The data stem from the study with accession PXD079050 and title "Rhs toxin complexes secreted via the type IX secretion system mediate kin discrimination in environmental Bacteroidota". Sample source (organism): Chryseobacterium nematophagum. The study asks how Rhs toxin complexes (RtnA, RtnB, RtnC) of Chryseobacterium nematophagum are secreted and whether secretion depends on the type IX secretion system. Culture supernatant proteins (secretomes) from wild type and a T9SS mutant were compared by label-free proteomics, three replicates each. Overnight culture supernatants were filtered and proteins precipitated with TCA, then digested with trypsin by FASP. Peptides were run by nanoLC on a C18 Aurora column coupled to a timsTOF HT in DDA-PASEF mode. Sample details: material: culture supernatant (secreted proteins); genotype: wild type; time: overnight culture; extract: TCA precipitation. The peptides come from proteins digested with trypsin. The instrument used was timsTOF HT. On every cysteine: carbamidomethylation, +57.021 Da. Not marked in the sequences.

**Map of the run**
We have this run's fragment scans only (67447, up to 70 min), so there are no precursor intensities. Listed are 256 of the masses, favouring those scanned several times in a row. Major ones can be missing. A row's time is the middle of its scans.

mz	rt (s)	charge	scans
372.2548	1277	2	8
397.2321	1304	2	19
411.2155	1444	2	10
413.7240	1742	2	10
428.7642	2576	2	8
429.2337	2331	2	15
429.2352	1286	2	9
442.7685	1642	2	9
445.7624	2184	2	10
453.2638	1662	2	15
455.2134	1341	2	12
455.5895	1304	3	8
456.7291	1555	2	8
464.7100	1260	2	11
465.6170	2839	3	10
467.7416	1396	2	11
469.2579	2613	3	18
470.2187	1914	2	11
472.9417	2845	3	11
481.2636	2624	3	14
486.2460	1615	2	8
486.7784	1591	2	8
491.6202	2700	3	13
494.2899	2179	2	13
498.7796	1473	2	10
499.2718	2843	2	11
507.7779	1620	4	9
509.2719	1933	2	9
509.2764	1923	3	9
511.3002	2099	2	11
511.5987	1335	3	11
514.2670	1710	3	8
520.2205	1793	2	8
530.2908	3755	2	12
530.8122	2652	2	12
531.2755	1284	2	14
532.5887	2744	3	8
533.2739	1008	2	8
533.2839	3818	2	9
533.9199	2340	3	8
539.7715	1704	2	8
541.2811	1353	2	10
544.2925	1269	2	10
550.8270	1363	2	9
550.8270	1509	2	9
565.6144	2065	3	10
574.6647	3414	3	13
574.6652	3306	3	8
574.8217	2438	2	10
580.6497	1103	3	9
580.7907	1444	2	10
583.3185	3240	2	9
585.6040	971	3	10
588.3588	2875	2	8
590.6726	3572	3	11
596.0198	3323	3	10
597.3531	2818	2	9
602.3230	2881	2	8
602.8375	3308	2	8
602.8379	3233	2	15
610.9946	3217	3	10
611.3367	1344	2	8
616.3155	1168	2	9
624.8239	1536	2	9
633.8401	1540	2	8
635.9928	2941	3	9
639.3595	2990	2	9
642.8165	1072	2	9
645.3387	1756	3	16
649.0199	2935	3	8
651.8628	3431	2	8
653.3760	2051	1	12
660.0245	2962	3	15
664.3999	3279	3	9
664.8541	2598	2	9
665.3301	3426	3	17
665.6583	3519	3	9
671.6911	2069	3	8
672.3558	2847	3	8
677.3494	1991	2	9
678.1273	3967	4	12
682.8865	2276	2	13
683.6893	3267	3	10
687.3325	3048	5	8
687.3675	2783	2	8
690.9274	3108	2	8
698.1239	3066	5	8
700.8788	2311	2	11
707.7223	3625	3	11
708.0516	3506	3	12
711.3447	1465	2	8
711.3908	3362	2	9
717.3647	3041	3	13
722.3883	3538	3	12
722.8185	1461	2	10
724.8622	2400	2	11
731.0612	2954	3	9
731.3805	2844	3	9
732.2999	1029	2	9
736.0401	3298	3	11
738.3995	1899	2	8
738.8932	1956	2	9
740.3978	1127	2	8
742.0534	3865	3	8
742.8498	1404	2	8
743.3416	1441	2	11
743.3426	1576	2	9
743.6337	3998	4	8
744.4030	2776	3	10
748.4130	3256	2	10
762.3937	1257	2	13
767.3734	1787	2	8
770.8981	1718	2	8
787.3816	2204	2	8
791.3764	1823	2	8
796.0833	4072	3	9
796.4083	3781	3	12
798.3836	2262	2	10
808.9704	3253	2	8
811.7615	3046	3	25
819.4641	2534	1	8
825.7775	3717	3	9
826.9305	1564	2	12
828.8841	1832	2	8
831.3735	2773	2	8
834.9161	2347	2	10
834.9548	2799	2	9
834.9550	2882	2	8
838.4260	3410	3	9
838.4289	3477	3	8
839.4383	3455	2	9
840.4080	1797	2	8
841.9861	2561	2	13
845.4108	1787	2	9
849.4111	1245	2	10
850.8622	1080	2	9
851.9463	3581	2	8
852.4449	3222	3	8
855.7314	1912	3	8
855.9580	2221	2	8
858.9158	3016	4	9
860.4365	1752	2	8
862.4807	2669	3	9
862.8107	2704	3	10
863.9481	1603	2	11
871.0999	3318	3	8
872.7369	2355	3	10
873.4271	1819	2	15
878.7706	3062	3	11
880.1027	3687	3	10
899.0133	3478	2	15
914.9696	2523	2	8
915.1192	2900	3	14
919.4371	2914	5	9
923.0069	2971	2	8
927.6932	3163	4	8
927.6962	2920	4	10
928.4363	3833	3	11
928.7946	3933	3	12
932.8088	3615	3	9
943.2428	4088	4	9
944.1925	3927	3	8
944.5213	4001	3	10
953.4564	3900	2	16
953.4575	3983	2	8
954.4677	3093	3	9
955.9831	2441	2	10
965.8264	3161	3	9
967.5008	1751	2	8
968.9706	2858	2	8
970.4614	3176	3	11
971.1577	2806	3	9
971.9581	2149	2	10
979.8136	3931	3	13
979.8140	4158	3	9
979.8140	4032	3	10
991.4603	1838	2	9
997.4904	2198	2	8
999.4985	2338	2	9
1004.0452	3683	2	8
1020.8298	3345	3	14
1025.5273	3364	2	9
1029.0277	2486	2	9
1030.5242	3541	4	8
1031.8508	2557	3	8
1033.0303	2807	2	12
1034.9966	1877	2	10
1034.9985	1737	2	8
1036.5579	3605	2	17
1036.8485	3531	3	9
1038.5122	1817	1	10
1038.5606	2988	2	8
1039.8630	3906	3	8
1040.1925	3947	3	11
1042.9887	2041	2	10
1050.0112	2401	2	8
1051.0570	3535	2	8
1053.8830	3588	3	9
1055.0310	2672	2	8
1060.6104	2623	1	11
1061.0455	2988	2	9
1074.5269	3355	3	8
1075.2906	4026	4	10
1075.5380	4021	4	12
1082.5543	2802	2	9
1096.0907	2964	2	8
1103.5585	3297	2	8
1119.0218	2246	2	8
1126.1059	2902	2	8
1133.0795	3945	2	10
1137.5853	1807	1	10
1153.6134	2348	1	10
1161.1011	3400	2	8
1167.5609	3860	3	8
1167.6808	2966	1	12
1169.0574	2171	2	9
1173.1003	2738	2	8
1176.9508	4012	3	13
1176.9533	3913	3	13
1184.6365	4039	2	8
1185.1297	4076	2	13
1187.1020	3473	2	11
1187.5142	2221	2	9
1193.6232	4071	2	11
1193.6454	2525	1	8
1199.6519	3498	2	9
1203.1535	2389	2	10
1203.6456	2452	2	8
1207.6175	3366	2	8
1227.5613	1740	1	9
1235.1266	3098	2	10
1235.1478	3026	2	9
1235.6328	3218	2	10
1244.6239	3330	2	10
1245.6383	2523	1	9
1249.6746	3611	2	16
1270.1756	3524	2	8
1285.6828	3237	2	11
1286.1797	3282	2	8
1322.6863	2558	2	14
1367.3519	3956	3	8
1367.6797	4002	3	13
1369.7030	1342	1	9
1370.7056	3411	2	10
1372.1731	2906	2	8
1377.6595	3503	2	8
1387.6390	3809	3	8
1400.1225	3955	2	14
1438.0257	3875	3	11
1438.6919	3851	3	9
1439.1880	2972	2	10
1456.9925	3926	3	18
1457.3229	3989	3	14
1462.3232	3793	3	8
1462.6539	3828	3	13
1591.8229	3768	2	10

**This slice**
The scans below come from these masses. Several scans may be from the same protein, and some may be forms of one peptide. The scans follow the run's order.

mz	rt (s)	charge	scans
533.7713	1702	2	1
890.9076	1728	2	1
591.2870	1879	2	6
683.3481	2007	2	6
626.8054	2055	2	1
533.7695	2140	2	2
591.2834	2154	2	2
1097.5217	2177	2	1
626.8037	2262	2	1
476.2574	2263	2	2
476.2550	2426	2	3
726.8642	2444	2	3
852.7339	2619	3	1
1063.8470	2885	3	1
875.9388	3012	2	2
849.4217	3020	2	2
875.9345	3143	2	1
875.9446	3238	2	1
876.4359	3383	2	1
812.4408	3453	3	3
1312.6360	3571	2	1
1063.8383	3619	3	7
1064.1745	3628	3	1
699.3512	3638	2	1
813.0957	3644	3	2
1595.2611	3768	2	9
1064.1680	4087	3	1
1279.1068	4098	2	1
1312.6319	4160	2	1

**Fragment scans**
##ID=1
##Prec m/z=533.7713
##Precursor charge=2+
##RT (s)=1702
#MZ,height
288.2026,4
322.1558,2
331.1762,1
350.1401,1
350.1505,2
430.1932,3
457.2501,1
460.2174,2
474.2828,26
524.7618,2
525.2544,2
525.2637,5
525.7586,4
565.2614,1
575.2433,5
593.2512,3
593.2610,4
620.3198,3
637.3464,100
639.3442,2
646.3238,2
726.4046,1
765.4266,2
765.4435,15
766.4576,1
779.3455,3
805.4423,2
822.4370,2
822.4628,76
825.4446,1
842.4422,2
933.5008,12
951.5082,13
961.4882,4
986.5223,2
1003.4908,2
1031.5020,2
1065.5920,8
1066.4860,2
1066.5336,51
Proposed peptides:
1. DEGKYWLR (0.99)
Protein: T9SS C-terminal target domain-containing protein (D1632_04965, A0A3M7LFJ5)
Fragment matches: 288.2026 is y2, 322.1558 is int. YW-CO, 350.1505 is int. YW, 430.1932 is b4, 457.2501 is y3-NH3, 474.2828 is y3, 524.7618 is prec-H2O^2, 525.2544 is prec-NH3^2, 565.2614 is a5, 575.2433 is b5-H2O, 593.2610 is b5, 620.3198 is y4-NH3, 637.3464 is y4, 765.4435 is y5, 779.3455 is b6, 805.4423 is y6-NH3, 822.4628 is y6, 933.5008 is y7-H2O, 951.5082 is y7, 1066.5336 is prec

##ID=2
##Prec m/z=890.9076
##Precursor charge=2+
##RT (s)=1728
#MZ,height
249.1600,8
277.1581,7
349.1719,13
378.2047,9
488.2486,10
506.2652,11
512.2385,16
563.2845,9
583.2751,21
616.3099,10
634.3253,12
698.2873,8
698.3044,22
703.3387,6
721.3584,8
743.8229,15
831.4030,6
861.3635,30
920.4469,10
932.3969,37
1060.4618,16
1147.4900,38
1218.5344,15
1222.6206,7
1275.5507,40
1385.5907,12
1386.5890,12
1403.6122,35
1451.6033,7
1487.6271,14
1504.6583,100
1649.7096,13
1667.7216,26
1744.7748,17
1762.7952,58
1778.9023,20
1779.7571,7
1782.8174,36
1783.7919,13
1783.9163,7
Proposed peptides:
1. IYTQGASQAYDAYDSK (0.99)
Protein: T9SS C-terminal target domain-containing protein (D1632_04965, A0A3M7LFJ5)
Fragment matches: 249.1600 is a2, 277.1581 is b2, 349.1719 is y3, 378.2047 is b3, 488.2486 is b4-H2O, 506.2652 is b4, 512.2385 is y4, 563.2845 is b5, 583.2751 is y5, 616.3099 is b6-H2O, 634.3253 is b6, 698.3044 is y6, 703.3387 is b7-H2O, 721.3584 is b7, 743.8229 is y14-H2O^2, 831.4030 is b8-H2O, 861.3635 is y7, 920.4469 is b9, 932.3969 is y8, 1060.4618 is y9, 1147.4900 is y10, 1218.5344 is y11, 1275.5507 is y12, 1385.5907 is y13-H2O, 1386.5890 is y13-NH3, 1403.6122 is y13, 1487.6271 is y14-NH3, 1504.6583 is y14, 1649.7096 is y15-H2O, 1667.7216 is y15

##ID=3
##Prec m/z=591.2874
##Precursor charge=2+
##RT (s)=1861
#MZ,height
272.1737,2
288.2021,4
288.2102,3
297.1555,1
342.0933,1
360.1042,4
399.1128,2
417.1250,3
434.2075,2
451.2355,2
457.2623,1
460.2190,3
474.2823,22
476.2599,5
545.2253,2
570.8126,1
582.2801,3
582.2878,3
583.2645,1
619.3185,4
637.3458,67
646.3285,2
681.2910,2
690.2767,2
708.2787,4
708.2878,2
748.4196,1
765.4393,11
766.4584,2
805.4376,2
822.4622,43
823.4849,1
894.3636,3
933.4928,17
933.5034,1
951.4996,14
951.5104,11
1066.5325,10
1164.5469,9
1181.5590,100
Against scan 1, the neutral mass is about 115.03 Da heavier. Shared peaks include that scan's y2, y3, y4, y5, y6 and y7. Moved by the same mass: that scan's b4 to 545.2253 (b5 here), b5 to 708.2878 (b6 here), b6 to 894.3636 (b7 here).
Proposed peptides:
1. DDEGKYWLR (0.99)
Protein: T9SS C-terminal target domain-containing protein (D1632_04965, A0A3M7LFJ5)
Fragment matches: 288.2021 is y2, 342.0933 is b3-H2O, 360.1042 is b3, 399.1128 is b4-H2O, 417.1250 is b4, 474.2823 is y3, 476.2599 is y7^2, 545.2253 is b5, 582.2801 is prec-H2O^2, 637.3458 is y4, 690.2767 is b6-H2O, 708.2878 is b6, 748.4196 is y5-NH3, 765.4393 is y5, 805.4376 is y6-NH3, 822.4622 is y6, 894.3636 is b7, 933.4928 is y7-H2O, 951.4996 is y7, 1066.5325 is y8, 1181.5590 is prec

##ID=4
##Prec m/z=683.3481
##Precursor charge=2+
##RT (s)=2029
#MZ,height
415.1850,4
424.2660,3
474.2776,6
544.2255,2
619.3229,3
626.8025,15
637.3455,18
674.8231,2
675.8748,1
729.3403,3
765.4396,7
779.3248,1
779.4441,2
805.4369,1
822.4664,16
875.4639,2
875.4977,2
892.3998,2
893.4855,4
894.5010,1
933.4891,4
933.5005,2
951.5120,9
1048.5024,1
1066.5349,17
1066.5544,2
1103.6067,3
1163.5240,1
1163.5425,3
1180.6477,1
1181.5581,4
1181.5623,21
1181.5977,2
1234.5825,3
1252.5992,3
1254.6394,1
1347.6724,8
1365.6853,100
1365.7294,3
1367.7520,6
Against scan 3, the neutral mass is about 184.12 Da heavier. Shared peaks include scan 3's y3, y4, y5, y6, y7 and y8. Shifted by that mass: scan 3's b3 to 544.2255 (b5 here), b5 to 729.3403 (b7 here), b6 to 892.3998 (b8 here).
Proposed peptides:
1. LADDEGKYWLR (0.99)
Protein: T9SS C-terminal target domain-containing protein (D1632_04965, A0A3M7LFJ5)
Fragment matches: 415.1850 is b4, 474.2776 is y3, 544.2255 is b5, 626.8025 is y10^2, 637.3455 is y4, 674.8231 is prec-NH3^2, 729.3403 is b7, 765.4396 is y5, 805.4369 is y6-NH3, 822.4664 is y6, 892.3998 is b8, 933.4891 is y7-H2O, 951.5120 is y7, 1066.5349 is y8, 1163.5425 is y9-H2O, 1181.5581 is y9, 1234.5825 is y10-H2O, 1252.5992 is y10, 1365.6853 is prec

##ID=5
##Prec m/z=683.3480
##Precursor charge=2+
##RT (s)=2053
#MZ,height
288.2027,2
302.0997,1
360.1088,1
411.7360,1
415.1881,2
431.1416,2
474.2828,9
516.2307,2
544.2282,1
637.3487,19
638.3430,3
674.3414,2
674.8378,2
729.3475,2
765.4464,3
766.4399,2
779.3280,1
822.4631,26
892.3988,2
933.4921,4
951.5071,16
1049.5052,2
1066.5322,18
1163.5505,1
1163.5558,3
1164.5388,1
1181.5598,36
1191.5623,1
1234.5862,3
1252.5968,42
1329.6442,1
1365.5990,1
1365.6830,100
The same precursor as scan 4 and at about the same time. The peaks in common include scan 4's y3, y4, y5, y6, y7, y8, y9 and y10.
Proposed peptides:
1. LADDEGKYWLR (0.99)
Protein: T9SS C-terminal target domain-containing protein (D1632_04965, A0A3M7LFJ5)
Fragment matches: 288.2027 is y2, 302.0997 is int. ADD, 411.7360 is y6^2, 415.1881 is b4, 431.1416 is int. ADDE, 474.2828 is y3, 516.2307 is a5, 544.2282 is b5, 637.3487 is y4, 674.3414 is prec-H2O^2, 674.8378 is prec-NH3^2, 729.3475 is b7, 765.4464 is y5, 822.4631 is y6, 892.3988 is b8, 933.4921 is y7-H2O, 951.5071 is y7, 1049.5052 is y8-NH3, 1066.5322 is y8, 1163.5505 is y9-H2O, 1164.5388 is y9-NH3, 1181.5598 is y9, 1191.5623 is b10, 1234.5862 is y10-H2O, 1252.5968 is y10, 1365.6830 is prec

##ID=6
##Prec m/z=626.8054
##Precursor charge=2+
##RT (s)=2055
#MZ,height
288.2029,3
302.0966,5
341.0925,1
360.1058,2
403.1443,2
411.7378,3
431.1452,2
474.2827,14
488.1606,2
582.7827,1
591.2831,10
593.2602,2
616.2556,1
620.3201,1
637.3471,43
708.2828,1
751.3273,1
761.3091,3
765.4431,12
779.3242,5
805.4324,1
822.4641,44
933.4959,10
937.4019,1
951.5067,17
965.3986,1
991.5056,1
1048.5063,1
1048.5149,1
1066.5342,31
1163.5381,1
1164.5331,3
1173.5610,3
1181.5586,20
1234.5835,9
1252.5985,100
Against scan 3, this peptide measures about 71.04 Da heavier. The peaks in common include scan 3's y2, y3, y4, y5, y6, y7 and y8. Moved by the same mass: that scan's b3 to 431.1452 (b4 here), b4 to 488.1606 (b5 here), b5 to 616.2556 (b6 here), b6 to 779.3242 (b7 here), b7 to 965.3986 (b8 here).
Proposed peptides:
1. ADDEGKYWLR (0.99)
Protein: T9SS C-terminal target domain-containing protein (D1632_04965, A0A3M7LFJ5)
Fragment matches: 288.2029 is y2, 302.0966 is b3, 360.1058 is int. DDE, 403.1443 is a4, 411.7378 is y6^2, 431.1452 is b4, 474.2827 is y3, 488.1606 is b5, 591.2831 is y9^2, 616.2556 is b6, 620.3201 is y4-NH3, 637.3471 is y4, 751.3273 is a7, 761.3091 is b7-H2O, 765.4431 is y5, 779.3242 is b7, 805.4324 is y6-NH3, 822.4641 is y6, 933.4959 is y7-H2O, 937.4019 is a8, 951.5067 is y7, 965.3986 is b8, 1048.5149 is y8-H2O, 1066.5342 is y8, 1163.5381 is y9-H2O, 1164.5331 is y9-NH3, 1181.5586 is y9, 1252.5985 is prec

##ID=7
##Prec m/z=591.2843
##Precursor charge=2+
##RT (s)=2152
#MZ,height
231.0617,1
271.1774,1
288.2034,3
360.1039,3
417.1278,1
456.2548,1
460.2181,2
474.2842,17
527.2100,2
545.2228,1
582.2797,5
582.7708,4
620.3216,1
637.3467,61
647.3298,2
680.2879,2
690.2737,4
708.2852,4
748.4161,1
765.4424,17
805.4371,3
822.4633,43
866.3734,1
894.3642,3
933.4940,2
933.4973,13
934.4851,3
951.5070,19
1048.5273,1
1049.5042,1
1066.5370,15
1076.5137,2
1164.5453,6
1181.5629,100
Same precursor as scan 3, but 5 min later. Recurring here: scan 3's b7, y2, y3, y4, y5, y6, y7 and y8.
Proposed peptides:
1. DDEGKYWLR (0.99)
Protein: T9SS C-terminal target domain-containing protein (D1632_04965, A0A3M7LFJ5)
Fragment matches: 231.0617 is b2, 271.1774 is y2-NH3, 288.2034 is y2, 360.1039 is b3, 417.1278 is b4, 474.2842 is y3, 527.2100 is b5-H2O, 545.2228 is b5, 582.2797 is prec-H2O^2, 582.7708 is prec-NH3^2, 620.3216 is y4-NH3, 637.3467 is y4, 680.2879 is a6, 690.2737 is b6-H2O, 708.2852 is b6, 748.4161 is y5-NH3, 765.4424 is y5, 805.4371 is y6-NH3, 822.4633 is y6, 866.3734 is a7, 894.3642 is b7, 933.4940 is y7-H2O, 934.4851 is y7-NH3, 951.5070 is y7, 1048.5273 is y8-H2O, 1049.5042 is y8-NH3, 1066.5370 is y8, 1181.5629 is prec

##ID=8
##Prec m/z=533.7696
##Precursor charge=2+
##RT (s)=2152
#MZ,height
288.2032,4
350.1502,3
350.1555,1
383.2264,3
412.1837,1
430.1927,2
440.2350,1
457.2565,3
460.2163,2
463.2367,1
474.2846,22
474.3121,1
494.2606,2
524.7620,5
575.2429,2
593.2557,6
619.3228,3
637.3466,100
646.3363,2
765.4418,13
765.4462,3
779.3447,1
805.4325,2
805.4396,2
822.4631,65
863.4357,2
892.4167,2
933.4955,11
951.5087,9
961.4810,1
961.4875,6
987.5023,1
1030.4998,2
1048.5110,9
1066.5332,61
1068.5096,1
The same precursor as scan 1, but 8 min later. Shared peaks include that scan's b5, b6, y2, y3, y4, y5, y6 and y7.
Proposed peptides:
1. DEGKYWLR (0.99)
Protein: T9SS C-terminal target domain-containing protein (D1632_04965, A0A3M7LFJ5)
Fragment matches: 288.2032 is y2, 350.1502 is int. YW, 383.2264 is y5^2, 412.1837 is b4-H2O, 430.1927 is b4, 457.2565 is y3-NH3, 463.2367 is int. YWL, 474.2846 is y3, 524.7620 is prec-H2O^2, 575.2429 is b5-H2O, 593.2557 is b5, 637.3466 is y4, 765.4418 is y5, 779.3447 is b6, 805.4325 is y6-NH3, 822.4631 is y6, 892.4167 is b7, 933.4955 is y7-H2O, 951.5087 is y7, 1066.5332 is prec

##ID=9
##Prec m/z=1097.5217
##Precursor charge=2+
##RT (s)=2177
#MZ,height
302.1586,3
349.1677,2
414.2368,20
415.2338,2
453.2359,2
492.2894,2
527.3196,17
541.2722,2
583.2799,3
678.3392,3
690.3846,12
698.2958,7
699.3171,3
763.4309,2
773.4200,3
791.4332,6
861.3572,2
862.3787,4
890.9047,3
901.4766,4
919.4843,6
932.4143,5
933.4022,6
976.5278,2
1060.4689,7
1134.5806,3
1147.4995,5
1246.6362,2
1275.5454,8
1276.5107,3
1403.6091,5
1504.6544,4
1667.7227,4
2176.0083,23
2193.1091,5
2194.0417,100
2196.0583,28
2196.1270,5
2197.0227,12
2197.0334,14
Relative to scan 2, the neutral mass is about 413.23 Da heavier. Shared peaks include that scan's y7, y8, y9, y10, y12, y13, y14 and y15. Shifted by that mass: scan 2's b2 to 690.3846 (b6 here), b3 to 791.4332 (b7 here), b4 to 919.4843 (b8 here), b5 to 976.5278 (b9 here), b7 to 1134.5806 (b11 here).
Proposed peptides:
1. TQAIIYTQGASQAYDAYDSK (0.99)
Protein: T9SS C-terminal target domain-containing protein (D1632_04965, A0A3M7LFJ5)
Fragment matches: 349.1677 is y3, 414.2368 is b4, 527.3196 is b5, 583.2799 is y5, 690.3846 is b6, 698.2958 is y6, 763.4309 is a7, 773.4200 is b7-H2O, 791.4332 is b7, 861.3572 is y7, 890.9047 is y16^2, 901.4766 is b8-H2O, 919.4843 is b8, 932.4143 is y8, 976.5278 is b9, 1060.4689 is y9, 1134.5806 is b11, 1147.4995 is y10, 1275.5454 is y12, 1403.6091 is y13, 1504.6544 is y14, 1667.7227 is y15, 2194.0417 is prec

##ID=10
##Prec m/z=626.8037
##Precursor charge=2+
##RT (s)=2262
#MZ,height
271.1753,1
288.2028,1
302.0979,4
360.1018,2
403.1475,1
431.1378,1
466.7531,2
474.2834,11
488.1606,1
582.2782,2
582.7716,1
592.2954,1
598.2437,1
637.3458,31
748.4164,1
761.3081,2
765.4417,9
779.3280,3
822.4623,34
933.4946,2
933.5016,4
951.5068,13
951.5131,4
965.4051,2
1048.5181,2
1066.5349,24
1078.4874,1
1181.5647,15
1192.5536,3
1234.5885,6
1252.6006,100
Same precursor as scan 6, but 3 min later. Recurring here: scan 6's y2, y3, y4, y5, y6, y7, y8 and y9.
Proposed peptides:
1. ADDEGKYWLR (0.99)
Protein: T9SS C-terminal target domain-containing protein (D1632_04965, A0A3M7LFJ5)
Fragment matches: 271.1753 is y2-NH3, 288.2028 is y2, 302.0979 is b3, 360.1018 is int. DDE, 403.1475 is a4, 431.1378 is b4, 474.2834 is y3, 488.1606 is b5, 582.2782 is y9-H2O^2, 582.7716 is y9-NH3^2, 598.2437 is b6-H2O, 637.3458 is y4, 748.4164 is y5-NH3, 761.3081 is b7-H2O, 765.4417 is y5, 779.3280 is b7, 822.4623 is y6, 933.4946 is y7-H2O, 951.5068 is y7, 965.4051 is b8, 1048.5181 is y8-H2O, 1066.5349 is y8, 1078.4874 is b9, 1181.5647 is y9, 1252.6006 is prec

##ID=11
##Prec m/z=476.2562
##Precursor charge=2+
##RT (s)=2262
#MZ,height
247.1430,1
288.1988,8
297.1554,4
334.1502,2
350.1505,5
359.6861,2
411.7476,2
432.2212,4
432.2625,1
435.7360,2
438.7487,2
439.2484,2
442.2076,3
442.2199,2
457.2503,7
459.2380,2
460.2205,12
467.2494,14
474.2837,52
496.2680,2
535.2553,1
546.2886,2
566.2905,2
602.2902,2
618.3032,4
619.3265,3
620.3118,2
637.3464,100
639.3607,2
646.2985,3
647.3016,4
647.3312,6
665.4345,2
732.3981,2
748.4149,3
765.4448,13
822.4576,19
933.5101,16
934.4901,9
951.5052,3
Against scan 8, this peptide measures about 115.03 Da lighter. Shared peaks include scan 8's y2, y3, y4, y5 and y6.
Proposed peptides:
1. EGKYWLR (0.99)
Protein: T9SS C-terminal target domain-containing protein (D1632_04965, A0A3M7LFJ5)
Fragment matches: 288.1988 is y2, 297.1554 is b3-H2O, 350.1505 is int. YW, 457.2503 is y3-NH3, 460.2205 is b4-H2O, 467.2494 is prec-H2O^2, 474.2837 is y3, 620.3118 is y4-NH3, 637.3464 is y4, 646.2985 is b5-H2O, 748.4149 is y5-NH3, 765.4448 is y5, 822.4576 is y6, 951.5052 is prec

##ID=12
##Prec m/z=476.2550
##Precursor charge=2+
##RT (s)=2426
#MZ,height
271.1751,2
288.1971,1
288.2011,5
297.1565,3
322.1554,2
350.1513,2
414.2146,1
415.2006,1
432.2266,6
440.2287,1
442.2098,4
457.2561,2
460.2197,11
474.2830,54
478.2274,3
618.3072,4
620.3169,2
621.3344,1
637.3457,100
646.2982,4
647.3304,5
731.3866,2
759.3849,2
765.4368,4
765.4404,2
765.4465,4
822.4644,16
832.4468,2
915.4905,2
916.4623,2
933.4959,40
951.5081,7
Same precursor as scan 11, but 3 min later. Recurring here: scan 11's y2, y3, y4, y5 and y6.
Proposed peptides:
1. EGKYWLR (0.99)
Protein: T9SS C-terminal target domain-containing protein (D1632_04965, A0A3M7LFJ5)
Fragment matches: 271.1751 is y2-NH3, 288.2011 is y2, 297.1565 is b3-H2O, 322.1554 is int. YW-CO, 350.1513 is int. YW, 457.2561 is y3-NH3, 460.2197 is b4-H2O, 474.2830 is y3, 478.2274 is b4, 620.3169 is y4-NH3, 637.3457 is y4, 646.2982 is b5-H2O, 759.3849 is b6-H2O, 765.4404 is y5, 822.4644 is y6, 951.5081 is prec

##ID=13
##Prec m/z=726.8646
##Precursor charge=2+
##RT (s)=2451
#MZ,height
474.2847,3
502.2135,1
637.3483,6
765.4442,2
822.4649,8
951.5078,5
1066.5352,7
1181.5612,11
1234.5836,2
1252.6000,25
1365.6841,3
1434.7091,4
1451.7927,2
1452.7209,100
Compared with scan 4, this peptide measures about 87.03 Da heavier. Recurring here: scan 4's y3, y4, y5, y6, y7, y8, y9 and y10. Shifted by that mass: scan 4's b4 to 502.2135 (b5 here).
Proposed peptides:
1. SLADDEGKYWLR (0.99)
Protein: T9SS C-terminal target domain-containing protein (D1632_04965, A0A3M7LFJ5)
Fragment matches: 474.2847 is y3, 502.2135 is b5, 637.3483 is y4, 765.4442 is y5, 822.4649 is y6, 951.5078 is y7, 1066.5352 is y8, 1181.5612 is y9, 1234.5836 is y10-H2O, 1252.6000 is y10, 1365.6841 is y11, 1452.7209 is prec

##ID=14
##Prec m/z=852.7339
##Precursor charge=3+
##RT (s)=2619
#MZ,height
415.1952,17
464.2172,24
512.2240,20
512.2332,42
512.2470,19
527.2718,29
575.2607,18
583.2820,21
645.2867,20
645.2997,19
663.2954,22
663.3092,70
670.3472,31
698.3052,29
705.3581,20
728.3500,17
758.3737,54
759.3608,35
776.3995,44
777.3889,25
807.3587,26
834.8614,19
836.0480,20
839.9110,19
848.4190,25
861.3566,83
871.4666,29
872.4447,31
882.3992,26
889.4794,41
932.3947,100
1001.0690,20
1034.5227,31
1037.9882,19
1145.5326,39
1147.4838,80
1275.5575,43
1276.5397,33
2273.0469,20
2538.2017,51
Relative to scan 9, this peptide measures about 362.15 Da heavier. The peaks in common include scan 9's y5, y6, y7, y8, y10 and y12. Moved by the same mass: scan 9's b4 to 776.3995 (b7 here), b5 to 889.4794 (b8 here).
Proposed peptides:
1. TFNTQAIIYTQGASQAYDAYDSK (0.99)
Protein: T9SS C-terminal target domain-containing protein (D1632_04965, A0A3M7LFJ5)
Fragment matches: 415.1952 is int. NTQA, 464.2172 is b4, 512.2332 is y4, 583.2820 is y5, 645.2997 is b6-H2O, 663.3092 is b6, 698.3052 is y6, 758.3737 is b7-H2O, 759.3608 is b7-NH3, 776.3995 is b7, 861.3566 is y7, 871.4666 is b8-H2O, 872.4447 is b8-NH3, 882.3992 is y16-NH3^2, 889.4794 is b8, 932.3947 is y8, 1034.5227 is b9-H2O, 1037.9882 is y19-H2O^2, 1145.5326 is y21-H2O^2, 1147.4838 is y10, 1275.5575 is y12

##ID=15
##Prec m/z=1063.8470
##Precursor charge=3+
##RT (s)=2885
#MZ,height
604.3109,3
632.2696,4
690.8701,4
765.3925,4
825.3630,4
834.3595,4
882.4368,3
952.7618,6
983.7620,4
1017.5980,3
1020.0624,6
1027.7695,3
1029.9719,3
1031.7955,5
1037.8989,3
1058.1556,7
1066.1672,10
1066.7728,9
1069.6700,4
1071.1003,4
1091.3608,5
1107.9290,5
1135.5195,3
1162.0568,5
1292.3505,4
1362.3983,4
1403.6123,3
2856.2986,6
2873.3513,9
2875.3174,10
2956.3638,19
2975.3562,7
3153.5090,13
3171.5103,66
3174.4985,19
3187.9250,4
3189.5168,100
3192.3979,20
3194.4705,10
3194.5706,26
Proposed peptides: unidentified

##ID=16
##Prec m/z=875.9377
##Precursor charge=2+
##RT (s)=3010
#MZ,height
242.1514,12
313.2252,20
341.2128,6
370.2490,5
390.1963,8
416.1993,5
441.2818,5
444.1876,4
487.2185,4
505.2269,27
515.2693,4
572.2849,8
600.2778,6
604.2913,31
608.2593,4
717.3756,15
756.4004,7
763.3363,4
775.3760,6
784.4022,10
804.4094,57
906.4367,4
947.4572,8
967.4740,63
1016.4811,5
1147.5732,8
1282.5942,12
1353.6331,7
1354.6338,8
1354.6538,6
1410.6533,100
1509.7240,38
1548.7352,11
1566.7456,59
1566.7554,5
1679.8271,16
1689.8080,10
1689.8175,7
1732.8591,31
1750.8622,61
Proposed peptides:
1. ALGVGAD(-18.01)AFYSLVDNEK (0.85)
Protein: T9SS C-terminal target domain-containing protein (D1632_04965, A0A3M7LFJ5)
Fragment matches: 242.1514 is b3, 313.2252 is a4, 341.2128 is b4, 390.1963 is y3, 487.2185 is y4-H2O, 505.2269 is y4, 604.2913 is y5, 717.3756 is y6, 756.4004 is a9, 775.3760 is y15-NH3^2, 784.4022 is b9, 804.4094 is y7, 947.4572 is b10, 967.4740 is y8, 1016.4811 is b11-H2O, 1147.5732 is b12, 1282.5942 is y11, 1353.6331 is y12, 1354.6338 is y12+i, 1410.6533 is y13, 1509.7240 is y14, 1548.7352 is y15-H2O, 1566.7456 is y15, 1679.8271 is y16, 1750.8622 is prec

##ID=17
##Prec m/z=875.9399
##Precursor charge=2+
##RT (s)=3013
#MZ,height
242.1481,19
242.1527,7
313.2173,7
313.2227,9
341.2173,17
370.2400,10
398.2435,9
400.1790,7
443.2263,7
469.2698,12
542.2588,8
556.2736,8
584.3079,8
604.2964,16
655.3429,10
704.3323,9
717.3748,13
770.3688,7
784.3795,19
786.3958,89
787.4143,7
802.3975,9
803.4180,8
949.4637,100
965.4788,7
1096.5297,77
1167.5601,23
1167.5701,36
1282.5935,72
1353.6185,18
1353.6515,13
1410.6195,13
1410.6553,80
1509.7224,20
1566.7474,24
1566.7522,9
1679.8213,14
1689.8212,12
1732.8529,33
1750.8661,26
Same precursor as scan 16 and at about the same time. A modification may sit on another residue here, which would move the fragments between the two sites. Shared peaks include that scan's y5, y6, y11, y12, y13, y14, y15 and y16.
Proposed peptides:
1. ALGVGADAFYS(-18.01)LVDNEK (0.90)
Protein: T9SS C-terminal target domain-containing protein (D1632_04965, A0A3M7LFJ5)
Fragment matches: 242.1481 is b3, 313.2227 is a4, 341.2173 is b4, 398.2435 is b5, 469.2698 is b6, 584.3079 is b7, 604.2964 is y5, 655.3429 is b8, 717.3748 is y6, 786.3958 is y7, 802.3975 is b9, 949.4637 is y8, 965.4788 is b10, 1096.5297 is y9, 1167.5701 is y10, 1282.5935 is y11, 1353.6185 is y12, 1410.6553 is y13, 1509.7224 is y14, 1566.7474 is y15, 1679.8213 is y16, 1750.8661 is prec

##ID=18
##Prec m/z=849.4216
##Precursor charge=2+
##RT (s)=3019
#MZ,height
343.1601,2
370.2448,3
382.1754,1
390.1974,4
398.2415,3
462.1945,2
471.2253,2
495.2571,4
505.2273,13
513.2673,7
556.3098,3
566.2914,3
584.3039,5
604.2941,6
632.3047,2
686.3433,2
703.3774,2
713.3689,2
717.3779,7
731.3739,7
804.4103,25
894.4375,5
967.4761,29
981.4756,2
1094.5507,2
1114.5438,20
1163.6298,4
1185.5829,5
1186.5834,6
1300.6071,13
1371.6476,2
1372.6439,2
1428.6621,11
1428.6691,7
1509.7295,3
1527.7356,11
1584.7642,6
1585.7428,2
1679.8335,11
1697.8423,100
Relative to scan 16, this peptide measures about 53.03 Da lighter. Shared peaks include scan 16's y3, y4, y5, y6, y7 and y8. Moved by the same mass: scan 16's b9 to 731.3739 (b8 here), b10 to 894.4375 (b9 here), b12 to 1094.5507 (b11 here), y12 to 1300.6071 (y11 here).
Proposed peptides:
1. LGVGADAFYSLVDNEK (0.99)
Protein: T9SS C-terminal target domain-containing protein (D1632_04965, A0A3M7LFJ5)
Fragment matches: 343.1601 is int. VGAD, 370.2448 is a5, 382.1754 is int. AFY, 390.1974 is y3, 398.2415 is b5, 495.2571 is b6-H2O, 505.2273 is y4, 513.2673 is b6, 556.3098 is a7, 566.2914 is b7-H2O, 584.3039 is b7, 604.2941 is y5, 703.3774 is a8, 713.3689 is b8-H2O, 717.3779 is y6, 731.3739 is b8, 804.4103 is y7, 894.4375 is b9, 967.4761 is y8, 981.4756 is b10, 1094.5507 is b11, 1114.5438 is y9, 1185.5829 is y10, 1186.5834 is y10+i, 1300.6071 is y11, 1371.6476 is y12, 1372.6439 is y12+i, 1428.6621 is y13, 1509.7295 is y14-H2O, 1527.7356 is y14, 1584.7642 is y15, 1697.8423 is prec

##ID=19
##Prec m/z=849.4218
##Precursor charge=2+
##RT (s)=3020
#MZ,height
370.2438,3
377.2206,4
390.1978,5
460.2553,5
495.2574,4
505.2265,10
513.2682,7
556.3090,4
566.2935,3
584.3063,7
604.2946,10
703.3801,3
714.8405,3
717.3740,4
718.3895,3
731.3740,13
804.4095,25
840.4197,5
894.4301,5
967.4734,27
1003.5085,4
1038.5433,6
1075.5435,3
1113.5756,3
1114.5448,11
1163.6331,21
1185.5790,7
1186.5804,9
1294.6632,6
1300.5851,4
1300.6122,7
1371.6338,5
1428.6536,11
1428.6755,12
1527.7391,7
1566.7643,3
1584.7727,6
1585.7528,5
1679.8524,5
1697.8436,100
The same precursor as scan 18 and at about the same time. Shared peaks include scan 18's y8, y9, y10, y11, y12, y13, y14 and y15.
Proposed peptides:
1. LGVGADAFYSLVDNEK (0.99)
Protein: T9SS C-terminal target domain-containing protein (D1632_04965, A0A3M7LFJ5)
Fragment matches: 390.1978 is y3, 495.2574 is b6-H2O, 505.2265 is y4, 513.2682 is b6, 556.3090 is a7, 566.2935 is b7-H2O, 584.3063 is b7, 604.2946 is y5, 703.3801 is a8, 714.8405 is y13^2, 717.3740 is y6, 731.3740 is b8, 804.4095 is y7, 840.4197 is prec-H2O^2, 894.4301 is b9, 967.4734 is y8, 1114.5448 is y9, 1185.5790 is y10, 1186.5804 is y10+i, 1300.6122 is y11, 1371.6338 is y12, 1428.6536 is y13, 1527.7391 is y14, 1566.7643 is y15-H2O, 1584.7727 is y15, 1697.8436 is prec

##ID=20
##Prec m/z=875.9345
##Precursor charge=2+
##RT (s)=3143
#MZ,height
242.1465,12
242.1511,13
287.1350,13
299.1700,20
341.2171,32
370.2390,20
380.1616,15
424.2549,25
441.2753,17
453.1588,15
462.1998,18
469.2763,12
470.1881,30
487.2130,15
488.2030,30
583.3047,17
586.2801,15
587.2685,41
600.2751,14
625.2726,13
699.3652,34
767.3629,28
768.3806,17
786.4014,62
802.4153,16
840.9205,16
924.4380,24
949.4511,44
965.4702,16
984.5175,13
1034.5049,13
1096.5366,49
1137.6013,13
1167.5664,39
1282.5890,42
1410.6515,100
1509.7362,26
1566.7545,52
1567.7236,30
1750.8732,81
Proposed peptides:
1. ALGVGADAFYSLVD(-18.01)NEK (0.45)
2. ALGVGADAFYSLVDNE(-18.01)K (0.40)
The fragments leave the site open.
Protein: T9SS C-terminal target domain-containing protein (D1632_04965, A0A3M7LFJ5)
Fragment matches for the first candidate: 242.1511 is b3, 341.2171 is b4, 469.2763 is b6, 470.1881 is y4-NH3, 487.2130 is y4, 586.2801 is y5, 699.3652 is y6, 768.3806 is y7-H2O, 786.4014 is y7, 802.4153 is b9, 949.4511 is y8, 965.4702 is b10, 1034.5049 is b11-H2O, 1096.5366 is y9, 1167.5664 is y10, 1282.5890 is y11, 1410.6515 is y13, 1509.7362 is y14, 1566.7545 is y15, 1750.8732 is prec

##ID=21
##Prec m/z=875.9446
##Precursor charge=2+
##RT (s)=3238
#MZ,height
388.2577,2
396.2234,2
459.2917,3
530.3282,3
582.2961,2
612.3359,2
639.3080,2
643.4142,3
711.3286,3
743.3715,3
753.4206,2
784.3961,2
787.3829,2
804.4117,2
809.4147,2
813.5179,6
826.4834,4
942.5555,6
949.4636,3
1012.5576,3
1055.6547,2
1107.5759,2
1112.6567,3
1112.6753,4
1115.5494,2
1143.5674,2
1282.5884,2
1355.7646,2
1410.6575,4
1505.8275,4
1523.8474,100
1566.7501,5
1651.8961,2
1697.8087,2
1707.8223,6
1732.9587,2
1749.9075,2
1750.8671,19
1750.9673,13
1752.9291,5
Proposed peptides: unidentified

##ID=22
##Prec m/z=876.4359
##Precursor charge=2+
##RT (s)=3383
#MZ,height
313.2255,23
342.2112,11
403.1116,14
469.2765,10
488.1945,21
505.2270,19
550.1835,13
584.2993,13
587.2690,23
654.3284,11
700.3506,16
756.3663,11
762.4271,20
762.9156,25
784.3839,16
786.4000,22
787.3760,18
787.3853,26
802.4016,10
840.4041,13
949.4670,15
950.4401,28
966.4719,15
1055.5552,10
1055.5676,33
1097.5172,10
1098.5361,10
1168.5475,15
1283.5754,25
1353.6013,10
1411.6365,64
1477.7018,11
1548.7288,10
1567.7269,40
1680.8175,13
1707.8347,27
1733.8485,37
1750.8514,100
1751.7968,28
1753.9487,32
Against scan 17, the neutral mass is about 0.99 Da heavier. The peaks in common include scan 17's b6, b7 and b9. Shifted by that mass: scan 17's y7 to 787.3853, y8 to 950.4401, y9 to 1097.5172, y10 to 1168.5475, y11 to 1283.5754.
Proposed peptides:
1. ALGVGADAFYSLVDN(-17.03)EK (0.70)
Protein: T9SS C-terminal target domain-containing protein (D1632_04965, A0A3M7LFJ5), if the peptide is right
Fragment matches: 469.2765 is b6, 488.1945 is y4, 584.2993 is b7, 587.2690 is y5, 700.3506 is y6, 784.3839 is b9-H2O, 787.3853 is y7, 802.4016 is b9, 950.4401 is y8, 1097.5172 is y9, 1168.5475 is y10, 1283.5754 is y11, 1411.6365 is y13, 1567.7269 is y15, 1680.8175 is y16

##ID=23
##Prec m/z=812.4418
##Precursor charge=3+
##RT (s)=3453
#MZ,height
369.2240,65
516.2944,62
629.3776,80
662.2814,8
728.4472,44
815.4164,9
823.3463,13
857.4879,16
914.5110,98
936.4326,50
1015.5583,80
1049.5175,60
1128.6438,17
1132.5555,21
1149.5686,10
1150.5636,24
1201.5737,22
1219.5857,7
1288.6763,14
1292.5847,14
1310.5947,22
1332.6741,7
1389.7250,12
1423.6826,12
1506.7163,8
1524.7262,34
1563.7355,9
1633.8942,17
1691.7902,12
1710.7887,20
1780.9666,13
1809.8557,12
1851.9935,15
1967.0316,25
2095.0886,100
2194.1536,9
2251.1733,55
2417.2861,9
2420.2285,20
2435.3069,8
Against scan 17, this peptide measures about 684.44 Da heavier. Shifted by that mass: scan 17's y8 to 1633.8942 (y14 here), y9 to 1780.9666 (y15 here), y10 to 1851.9935 (y16 here), y11 to 1967.0316 (y17 here), y13 to 2095.0886 (y19 here).
Proposed peptides:
1. ALGVGADAFYSLVDNEKVIIQGR (0.90)
Protein: T9SS C-terminal target domain-containing protein (D1632_04965, A0A3M7LFJ5)
Fragment matches: 1633.8942 is y14, 1780.9666 is y15, 1851.9935 is y16, 1967.0316 is y17, 2095.0886 is y19, 2194.1536 is y20, 2251.1733 is y21, 2435.3069 is prec

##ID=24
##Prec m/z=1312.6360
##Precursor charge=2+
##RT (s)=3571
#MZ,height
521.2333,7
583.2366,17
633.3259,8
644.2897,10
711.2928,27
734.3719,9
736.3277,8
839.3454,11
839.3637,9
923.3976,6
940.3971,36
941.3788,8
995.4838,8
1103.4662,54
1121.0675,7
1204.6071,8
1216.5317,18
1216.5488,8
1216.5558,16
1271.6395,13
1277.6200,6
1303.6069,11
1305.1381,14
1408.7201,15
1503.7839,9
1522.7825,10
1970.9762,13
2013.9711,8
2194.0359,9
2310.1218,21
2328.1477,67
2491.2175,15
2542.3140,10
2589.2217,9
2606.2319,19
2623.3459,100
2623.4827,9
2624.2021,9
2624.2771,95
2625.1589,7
Proposed peptides:
1. LTTPYGTFNTQAIIYTQGASQAYD (0.99)
Protein: T9SS C-terminal target domain-containing protein (D1632_04965, A0A3M7LFJ5)
Fragment matches: 583.2366 is y5, 633.3259 is b6, 711.2928 is y7, 734.3719 is b7, 839.3454 is y8, 940.3971 is y9, 995.4838 is b9, 1103.4662 is y10, 1216.5488 is y11, 1277.6200 is b12-H2O, 1408.7201 is b13, 1503.7839 is b14-H2O, 1970.9762 is b18, 2310.1218 is b22-H2O, 2328.1477 is b22, 2491.2175 is b23

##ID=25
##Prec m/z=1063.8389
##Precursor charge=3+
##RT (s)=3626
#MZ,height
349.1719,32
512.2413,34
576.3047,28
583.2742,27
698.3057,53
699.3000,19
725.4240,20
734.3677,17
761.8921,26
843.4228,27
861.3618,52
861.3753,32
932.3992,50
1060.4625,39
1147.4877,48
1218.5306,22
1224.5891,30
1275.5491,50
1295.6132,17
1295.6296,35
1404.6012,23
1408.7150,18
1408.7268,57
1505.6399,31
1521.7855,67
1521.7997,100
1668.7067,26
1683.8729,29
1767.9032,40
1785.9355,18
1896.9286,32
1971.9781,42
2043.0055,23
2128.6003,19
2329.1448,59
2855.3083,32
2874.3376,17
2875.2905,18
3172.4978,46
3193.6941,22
Relative to scan 24, this peptide measures about 565.24 Da heavier. Recurring here: scan 24's b7 and b13. Moved by the same mass: that scan's y8 to 1404.6012 (y13 here), y9 to 1505.6399 (y14 here), y10 to 1668.7067 (y15 here).
Proposed peptides:
1. LTTPYGTFNTQAIIYTQ(+0.98)GASQAYDAYDSK (0.99)
Protein: T9SS C-terminal target domain-containing protein (D1632_04965, A0A3M7LFJ5)
Fragment matches: 349.1719 is y3, 512.2413 is y4, 576.3047 is b5, 583.2742 is y5, 698.3057 is y6, 734.3677 is b7, 861.3618 is y7, 932.3992 is y8, 1060.4625 is y9, 1147.4877 is y10, 1218.5306 is y11, 1224.5891 is b11, 1275.5491 is y12, 1295.6296 is b12, 1404.6012 is y13, 1408.7150 is b13, 1505.6399 is y14, 1521.7997 is b14, 1668.7067 is y15, 1767.9032 is b16-H2O, 1785.9355 is b16, 1896.9286 is b17-H2O, 1971.9781 is b18, 2043.0055 is b19, 2329.1448 is b22, 2874.3376 is y26

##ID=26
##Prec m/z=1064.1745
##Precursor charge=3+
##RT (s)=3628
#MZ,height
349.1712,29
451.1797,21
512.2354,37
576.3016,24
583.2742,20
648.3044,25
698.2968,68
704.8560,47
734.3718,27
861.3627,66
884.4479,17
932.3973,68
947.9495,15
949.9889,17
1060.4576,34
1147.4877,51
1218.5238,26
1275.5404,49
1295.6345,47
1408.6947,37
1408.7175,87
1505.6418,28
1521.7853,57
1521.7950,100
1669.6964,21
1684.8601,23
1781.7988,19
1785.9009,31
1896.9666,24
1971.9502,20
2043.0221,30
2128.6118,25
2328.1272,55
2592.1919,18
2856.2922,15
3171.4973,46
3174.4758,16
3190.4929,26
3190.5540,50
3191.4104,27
Proposed peptides:
1. LTTPYGTFNTQAIIYTQ(+0.98)GASQAYDAYDSK via the M+1 peak (0.90)
Protein: T9SS C-terminal target domain-containing protein (D1632_04965, A0A3M7LFJ5)
Fragment matches: 349.1712 is y3, 451.1797 is int. YTQ(+0.98)G, 512.2354 is y4, 576.3016 is b5, 583.2742 is y5, 698.2968 is y6, 734.3718 is b7, 861.3627 is y7, 932.3973 is y8, 947.9495 is y17^2, 1060.4576 is y9, 1147.4877 is y10, 1218.5238 is y11, 1275.5404 is y12, 1295.6345 is b12, 1408.7175 is b13, 1505.6418 is y14, 1521.7950 is b14, 1684.8601 is b15, 1781.7988 is y16, 1785.9009 is b16, 1896.9666 is b17-H2O, 1971.9502 is b18, 2043.0221 is b19, 2856.2922 is y26-H2O

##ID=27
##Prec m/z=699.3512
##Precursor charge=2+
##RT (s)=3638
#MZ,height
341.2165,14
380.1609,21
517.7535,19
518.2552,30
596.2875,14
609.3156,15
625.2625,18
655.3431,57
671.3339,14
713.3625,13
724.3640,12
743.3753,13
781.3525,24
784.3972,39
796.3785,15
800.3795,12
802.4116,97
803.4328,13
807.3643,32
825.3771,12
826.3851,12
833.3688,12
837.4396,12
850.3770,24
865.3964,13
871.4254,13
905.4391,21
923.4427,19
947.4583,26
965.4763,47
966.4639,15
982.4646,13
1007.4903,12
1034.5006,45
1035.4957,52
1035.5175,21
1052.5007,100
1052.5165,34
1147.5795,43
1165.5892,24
Compared with scan 17, the neutral mass is about 353.18 Da lighter. Shared peaks include that scan's b4, b8, b9 and b10. Shifted by that mass: that scan's y8 to 596.2875 (y5 here).
Proposed peptides:
1. ALGVGADAFYSLVD (0.90)
Protein: T9SS C-terminal target domain-containing protein (D1632_04965, A0A3M7LFJ5)
Fragment matches: 341.2165 is b4, 596.2875 is y5, 655.3431 is b8, 743.3753 is y6, 784.3972 is b9-H2O, 796.3785 is y7-H2O, 802.4116 is b9, 947.4583 is b10-H2O, 965.4763 is b10, 982.4646 is y9-H2O, 1034.5006 is b11-H2O, 1035.4957 is b11-H2O+i, 1052.5007 is b11, 1147.5795 is b12-H2O, 1165.5892 is b12

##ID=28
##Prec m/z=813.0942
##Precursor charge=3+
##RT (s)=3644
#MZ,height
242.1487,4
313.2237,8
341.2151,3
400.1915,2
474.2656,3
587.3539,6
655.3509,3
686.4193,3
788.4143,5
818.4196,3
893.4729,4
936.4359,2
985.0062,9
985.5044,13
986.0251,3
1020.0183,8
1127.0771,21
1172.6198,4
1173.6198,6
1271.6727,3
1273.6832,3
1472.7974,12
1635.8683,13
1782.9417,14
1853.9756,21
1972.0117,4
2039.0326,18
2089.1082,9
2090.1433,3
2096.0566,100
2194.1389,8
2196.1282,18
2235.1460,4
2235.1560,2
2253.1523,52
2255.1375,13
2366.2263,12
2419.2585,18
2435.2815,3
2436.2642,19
Relative to scan 23, this peptide measures about 1.96 Da heavier. Shifted by that mass: that scan's y14 to 1635.8683, y15 to 1782.9417, y16 to 1853.9756, y20 to 2196.1282, y21 to 2253.1523.
Proposed peptides:
1. ALGVGADAFYSLVDN(+0.98)EKVIIQ(+0.98)GR (0.90)
Protein: T9SS C-terminal target domain-containing protein (D1632_04965, A0A3M7LFJ5)
Fragment matches: 242.1487 is b3, 313.2237 is a4, 341.2151 is b4, 474.2656 is y4, 587.3539 is y5, 655.3509 is b8, 686.4193 is y6, 818.4196 is y14^2, 985.0062 is y17^2, 985.5044 is y17^2+i, 1127.0771 is y21^2, 1173.6198 is y10, 1472.7974 is y13, 1635.8683 is y14, 1782.9417 is y15, 1853.9756 is y16, 2196.1282 is y20, 2235.1460 is y21-H2O, 2253.1523 is y21, 2366.2263 is y22

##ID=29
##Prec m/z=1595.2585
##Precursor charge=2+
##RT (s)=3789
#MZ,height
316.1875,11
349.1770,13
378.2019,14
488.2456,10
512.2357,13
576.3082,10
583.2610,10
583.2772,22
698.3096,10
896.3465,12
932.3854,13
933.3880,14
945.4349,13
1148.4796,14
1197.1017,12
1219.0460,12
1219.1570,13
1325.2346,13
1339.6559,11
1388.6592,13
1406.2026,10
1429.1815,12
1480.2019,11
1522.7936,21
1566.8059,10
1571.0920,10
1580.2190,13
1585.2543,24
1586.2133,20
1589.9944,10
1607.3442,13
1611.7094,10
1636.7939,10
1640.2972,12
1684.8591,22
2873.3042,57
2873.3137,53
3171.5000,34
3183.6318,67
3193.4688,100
Proposed peptides:
1. LTTPYGTFNTQAIIYTQGASQAYDAYDSK via the M+1 peak (0.60)
2. LTTPYGTFNTQAIIYTQGASQ(+0.98)AYDAYDSK (0.10)
The extra dalton could be deamidation or an isotope peak.
Protein: T9SS C-terminal target domain-containing protein (D1632_04965, A0A3M7LFJ5), if the peptide is right
Fragment matches for the first candidate: 316.1875 is b3, 349.1770 is y3, 378.2019 is int. IYT, 512.2357 is y4, 576.3082 is b5, 583.2772 is y5, 698.3096 is y6, 932.3854 is y8, 933.3880 is y8+i, 1219.0460 is y22-H2O^2, 1388.6592 is y25^2, 1586.2133 is prec-NH3^2, 1684.8591 is b15, 2873.3137 is y26

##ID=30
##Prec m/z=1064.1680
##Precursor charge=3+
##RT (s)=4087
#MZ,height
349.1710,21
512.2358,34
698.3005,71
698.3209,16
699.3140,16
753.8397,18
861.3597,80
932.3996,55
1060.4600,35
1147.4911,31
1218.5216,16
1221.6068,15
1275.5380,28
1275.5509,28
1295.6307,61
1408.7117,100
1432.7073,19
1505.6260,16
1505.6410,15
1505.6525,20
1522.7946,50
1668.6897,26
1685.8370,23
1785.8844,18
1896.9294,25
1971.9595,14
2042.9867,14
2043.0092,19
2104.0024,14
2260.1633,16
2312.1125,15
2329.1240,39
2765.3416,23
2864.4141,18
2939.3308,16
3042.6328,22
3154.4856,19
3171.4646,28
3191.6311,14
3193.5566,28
Proposed peptides:
1. LTTPYGTFNTQAIIYTQ(+0.98)GASQAYDAYDSK via the M+1 peak (0.85)
Protein: T9SS C-terminal target domain-containing protein (D1632_04965, A0A3M7LFJ5)
Fragment matches: 349.1710 is y3, 512.2358 is y4, 698.3005 is y6, 861.3597 is y7, 932.3996 is y8, 1060.4600 is y9, 1147.4911 is y10, 1218.5216 is y11, 1275.5509 is y12, 1295.6307 is b12, 1408.7117 is b13, 1505.6410 is y14, 1668.6897 is y15, 1896.9294 is b17-H2O, 1971.9595 is b18, 2043.0092 is b19, 2312.1125 is b22-NH3, 2329.1240 is b22, 2939.3308 is b27-NH3

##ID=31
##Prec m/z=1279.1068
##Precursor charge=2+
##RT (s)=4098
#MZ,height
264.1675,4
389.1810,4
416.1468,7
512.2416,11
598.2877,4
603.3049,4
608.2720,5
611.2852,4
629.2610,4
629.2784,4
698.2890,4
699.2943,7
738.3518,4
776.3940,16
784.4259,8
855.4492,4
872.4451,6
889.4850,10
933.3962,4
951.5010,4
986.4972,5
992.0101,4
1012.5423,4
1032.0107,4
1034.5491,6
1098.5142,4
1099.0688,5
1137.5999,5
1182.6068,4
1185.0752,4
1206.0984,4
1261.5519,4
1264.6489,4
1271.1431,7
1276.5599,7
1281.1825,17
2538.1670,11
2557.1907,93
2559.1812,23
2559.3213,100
Proposed peptides: no peptide assigned

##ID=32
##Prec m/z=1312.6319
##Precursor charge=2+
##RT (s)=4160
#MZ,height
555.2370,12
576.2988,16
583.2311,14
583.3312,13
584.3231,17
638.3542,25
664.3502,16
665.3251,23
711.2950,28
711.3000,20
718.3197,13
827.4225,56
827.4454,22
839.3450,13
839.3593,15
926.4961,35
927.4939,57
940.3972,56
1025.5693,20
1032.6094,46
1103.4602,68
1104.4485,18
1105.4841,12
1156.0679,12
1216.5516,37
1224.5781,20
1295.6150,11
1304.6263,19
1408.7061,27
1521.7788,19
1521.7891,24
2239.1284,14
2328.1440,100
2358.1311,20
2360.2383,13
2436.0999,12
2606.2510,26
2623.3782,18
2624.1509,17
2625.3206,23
Same precursor as scan 24, but 10 min later. Recurring here: scan 24's b13, b22, y5, y7, y8, y9, y10 and y11.
Proposed peptides:
1. LTTPYGTFNTQAIIYTQGASQAYD (0.90)
Protein: T9SS C-terminal target domain-containing protein (D1632_04965, A0A3M7LFJ5)
Fragment matches: 576.2988 is b5, 583.2311 is y5, 711.2950 is y7, 839.3593 is y8, 940.3972 is y9, 1103.4602 is y10, 1216.5516 is y11, 1224.5781 is b11, 1295.6150 is b12, 1408.7061 is b13, 1521.7891 is b14, 2239.1284 is b21-H2O, 2328.1440 is b22

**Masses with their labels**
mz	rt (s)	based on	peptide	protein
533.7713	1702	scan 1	DEGKYWLR	T9SS C-terminal target domain-containing protein (A0A3M7LFJ5)
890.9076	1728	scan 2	IYTQGASQAYDAYDSK	T9SS C-terminal target domain-containing protein (A0A3M7LFJ5)
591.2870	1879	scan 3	DDEGKYWLR	T9SS C-terminal target domain-containing protein (A0A3M7LFJ5)
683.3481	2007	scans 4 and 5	LADDEGKYWLR	T9SS C-terminal target domain-containing protein (A0A3M7LFJ5)
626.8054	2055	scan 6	ADDEGKYWLR	T9SS C-terminal target domain-containing protein (A0A3M7LFJ5)
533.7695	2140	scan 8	DEGKYWLR	T9SS C-terminal target domain-containing protein (A0A3M7LFJ5)
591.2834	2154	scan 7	DDEGKYWLR	T9SS C-terminal target domain-containing protein (A0A3M7LFJ5)
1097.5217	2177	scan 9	TQAIIYTQGASQAYDAYDSK	T9SS C-terminal target domain-containing protein (A0A3M7LFJ5)
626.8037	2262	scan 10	ADDEGKYWLR	T9SS C-terminal target domain-containing protein (A0A3M7LFJ5)
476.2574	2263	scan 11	EGKYWLR	T9SS C-terminal target domain-containing protein (A0A3M7LFJ5)
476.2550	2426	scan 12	EGKYWLR	T9SS C-terminal target domain-containing protein (A0A3M7LFJ5)
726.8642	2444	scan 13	SLADDEGKYWLR	T9SS C-terminal target domain-containing protein (A0A3M7LFJ5)
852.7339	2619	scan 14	TFNTQAIIYTQGASQAYDAYDSK	T9SS C-terminal target domain-containing protein (A0A3M7LFJ5)
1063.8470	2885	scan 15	not assigned	-
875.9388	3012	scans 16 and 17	ALGVGADAFYS(-18.01)LVDNEK	T9SS C-terminal target domain-containing protein (A0A3M7LFJ5)
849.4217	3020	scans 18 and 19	LGVGADAFYSLVDNEK	T9SS C-terminal target domain-containing protein (A0A3M7LFJ5)
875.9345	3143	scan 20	ALGVGADAFYSLVD(-18.01)NEK (site uncertain)	T9SS C-terminal target domain-containing protein (A0A3M7LFJ5)
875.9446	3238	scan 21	not assigned	-
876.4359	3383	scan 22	ALGVGADAFYSLVDN(-17.03)EK (uncertain)	T9SS C-terminal target domain-containing protein (A0A3M7LFJ5), if the peptide is right
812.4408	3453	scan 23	ALGVGADAFYSLVDNEKVIIQGR	T9SS C-terminal target domain-containing protein (A0A3M7LFJ5)
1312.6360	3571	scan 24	LTTPYGTFNTQAIIYTQGASQAYD	T9SS C-terminal target domain-containing protein (A0A3M7LFJ5)
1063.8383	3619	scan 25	LTTPYGTFNTQAIIYTQ(+0.98)GASQAYDAYDSK	T9SS C-terminal target domain-containing protein (A0A3M7LFJ5)
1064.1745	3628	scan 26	LTTPYGTFNTQAIIYTQ(+0.98)GASQAYDAYDSK via the M+1 peak	T9SS C-terminal target domain-containing protein (A0A3M7LFJ5)
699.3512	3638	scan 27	ALGVGADAFYSLVD	T9SS C-terminal target domain-containing protein (A0A3M7LFJ5)
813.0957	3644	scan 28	ALGVGADAFYSLVDN(+0.98)EKVIIQ(+0.98)GR	T9SS C-terminal target domain-containing protein (A0A3M7LFJ5)
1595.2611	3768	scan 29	LTTPYGTFNTQAIIYTQGASQAYDAYDSK via the M+1 peak (uncertain)	T9SS C-terminal target domain-containing protein (A0A3M7LFJ5), if the peptide is right
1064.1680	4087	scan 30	LTTPYGTFNTQAIIYTQ(+0.98)GASQAYDAYDSK via the M+1 peak	T9SS C-terminal target domain-containing protein (A0A3M7LFJ5)
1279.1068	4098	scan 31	not assigned	-
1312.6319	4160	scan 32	LTTPYGTFNTQAIIYTQGASQAYD	T9SS C-terminal target domain-containing protein (A0A3M7LFJ5)

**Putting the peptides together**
- Scans 1, 2, 3, 4, 5, 6, 7, 8, 9, 10, 11, 12, 13, 14, 16, 17, 18, 19, 20, 23, 24, 25, 26, 27, 28, 30 and 32: 15 peptides of T9SS C-terminal target domain-containing protein (D1632_04965, A0A3M7LFJ5). These scans cover residues 583-646 of its 806 residues. Scans 22 and 29 may belong here too.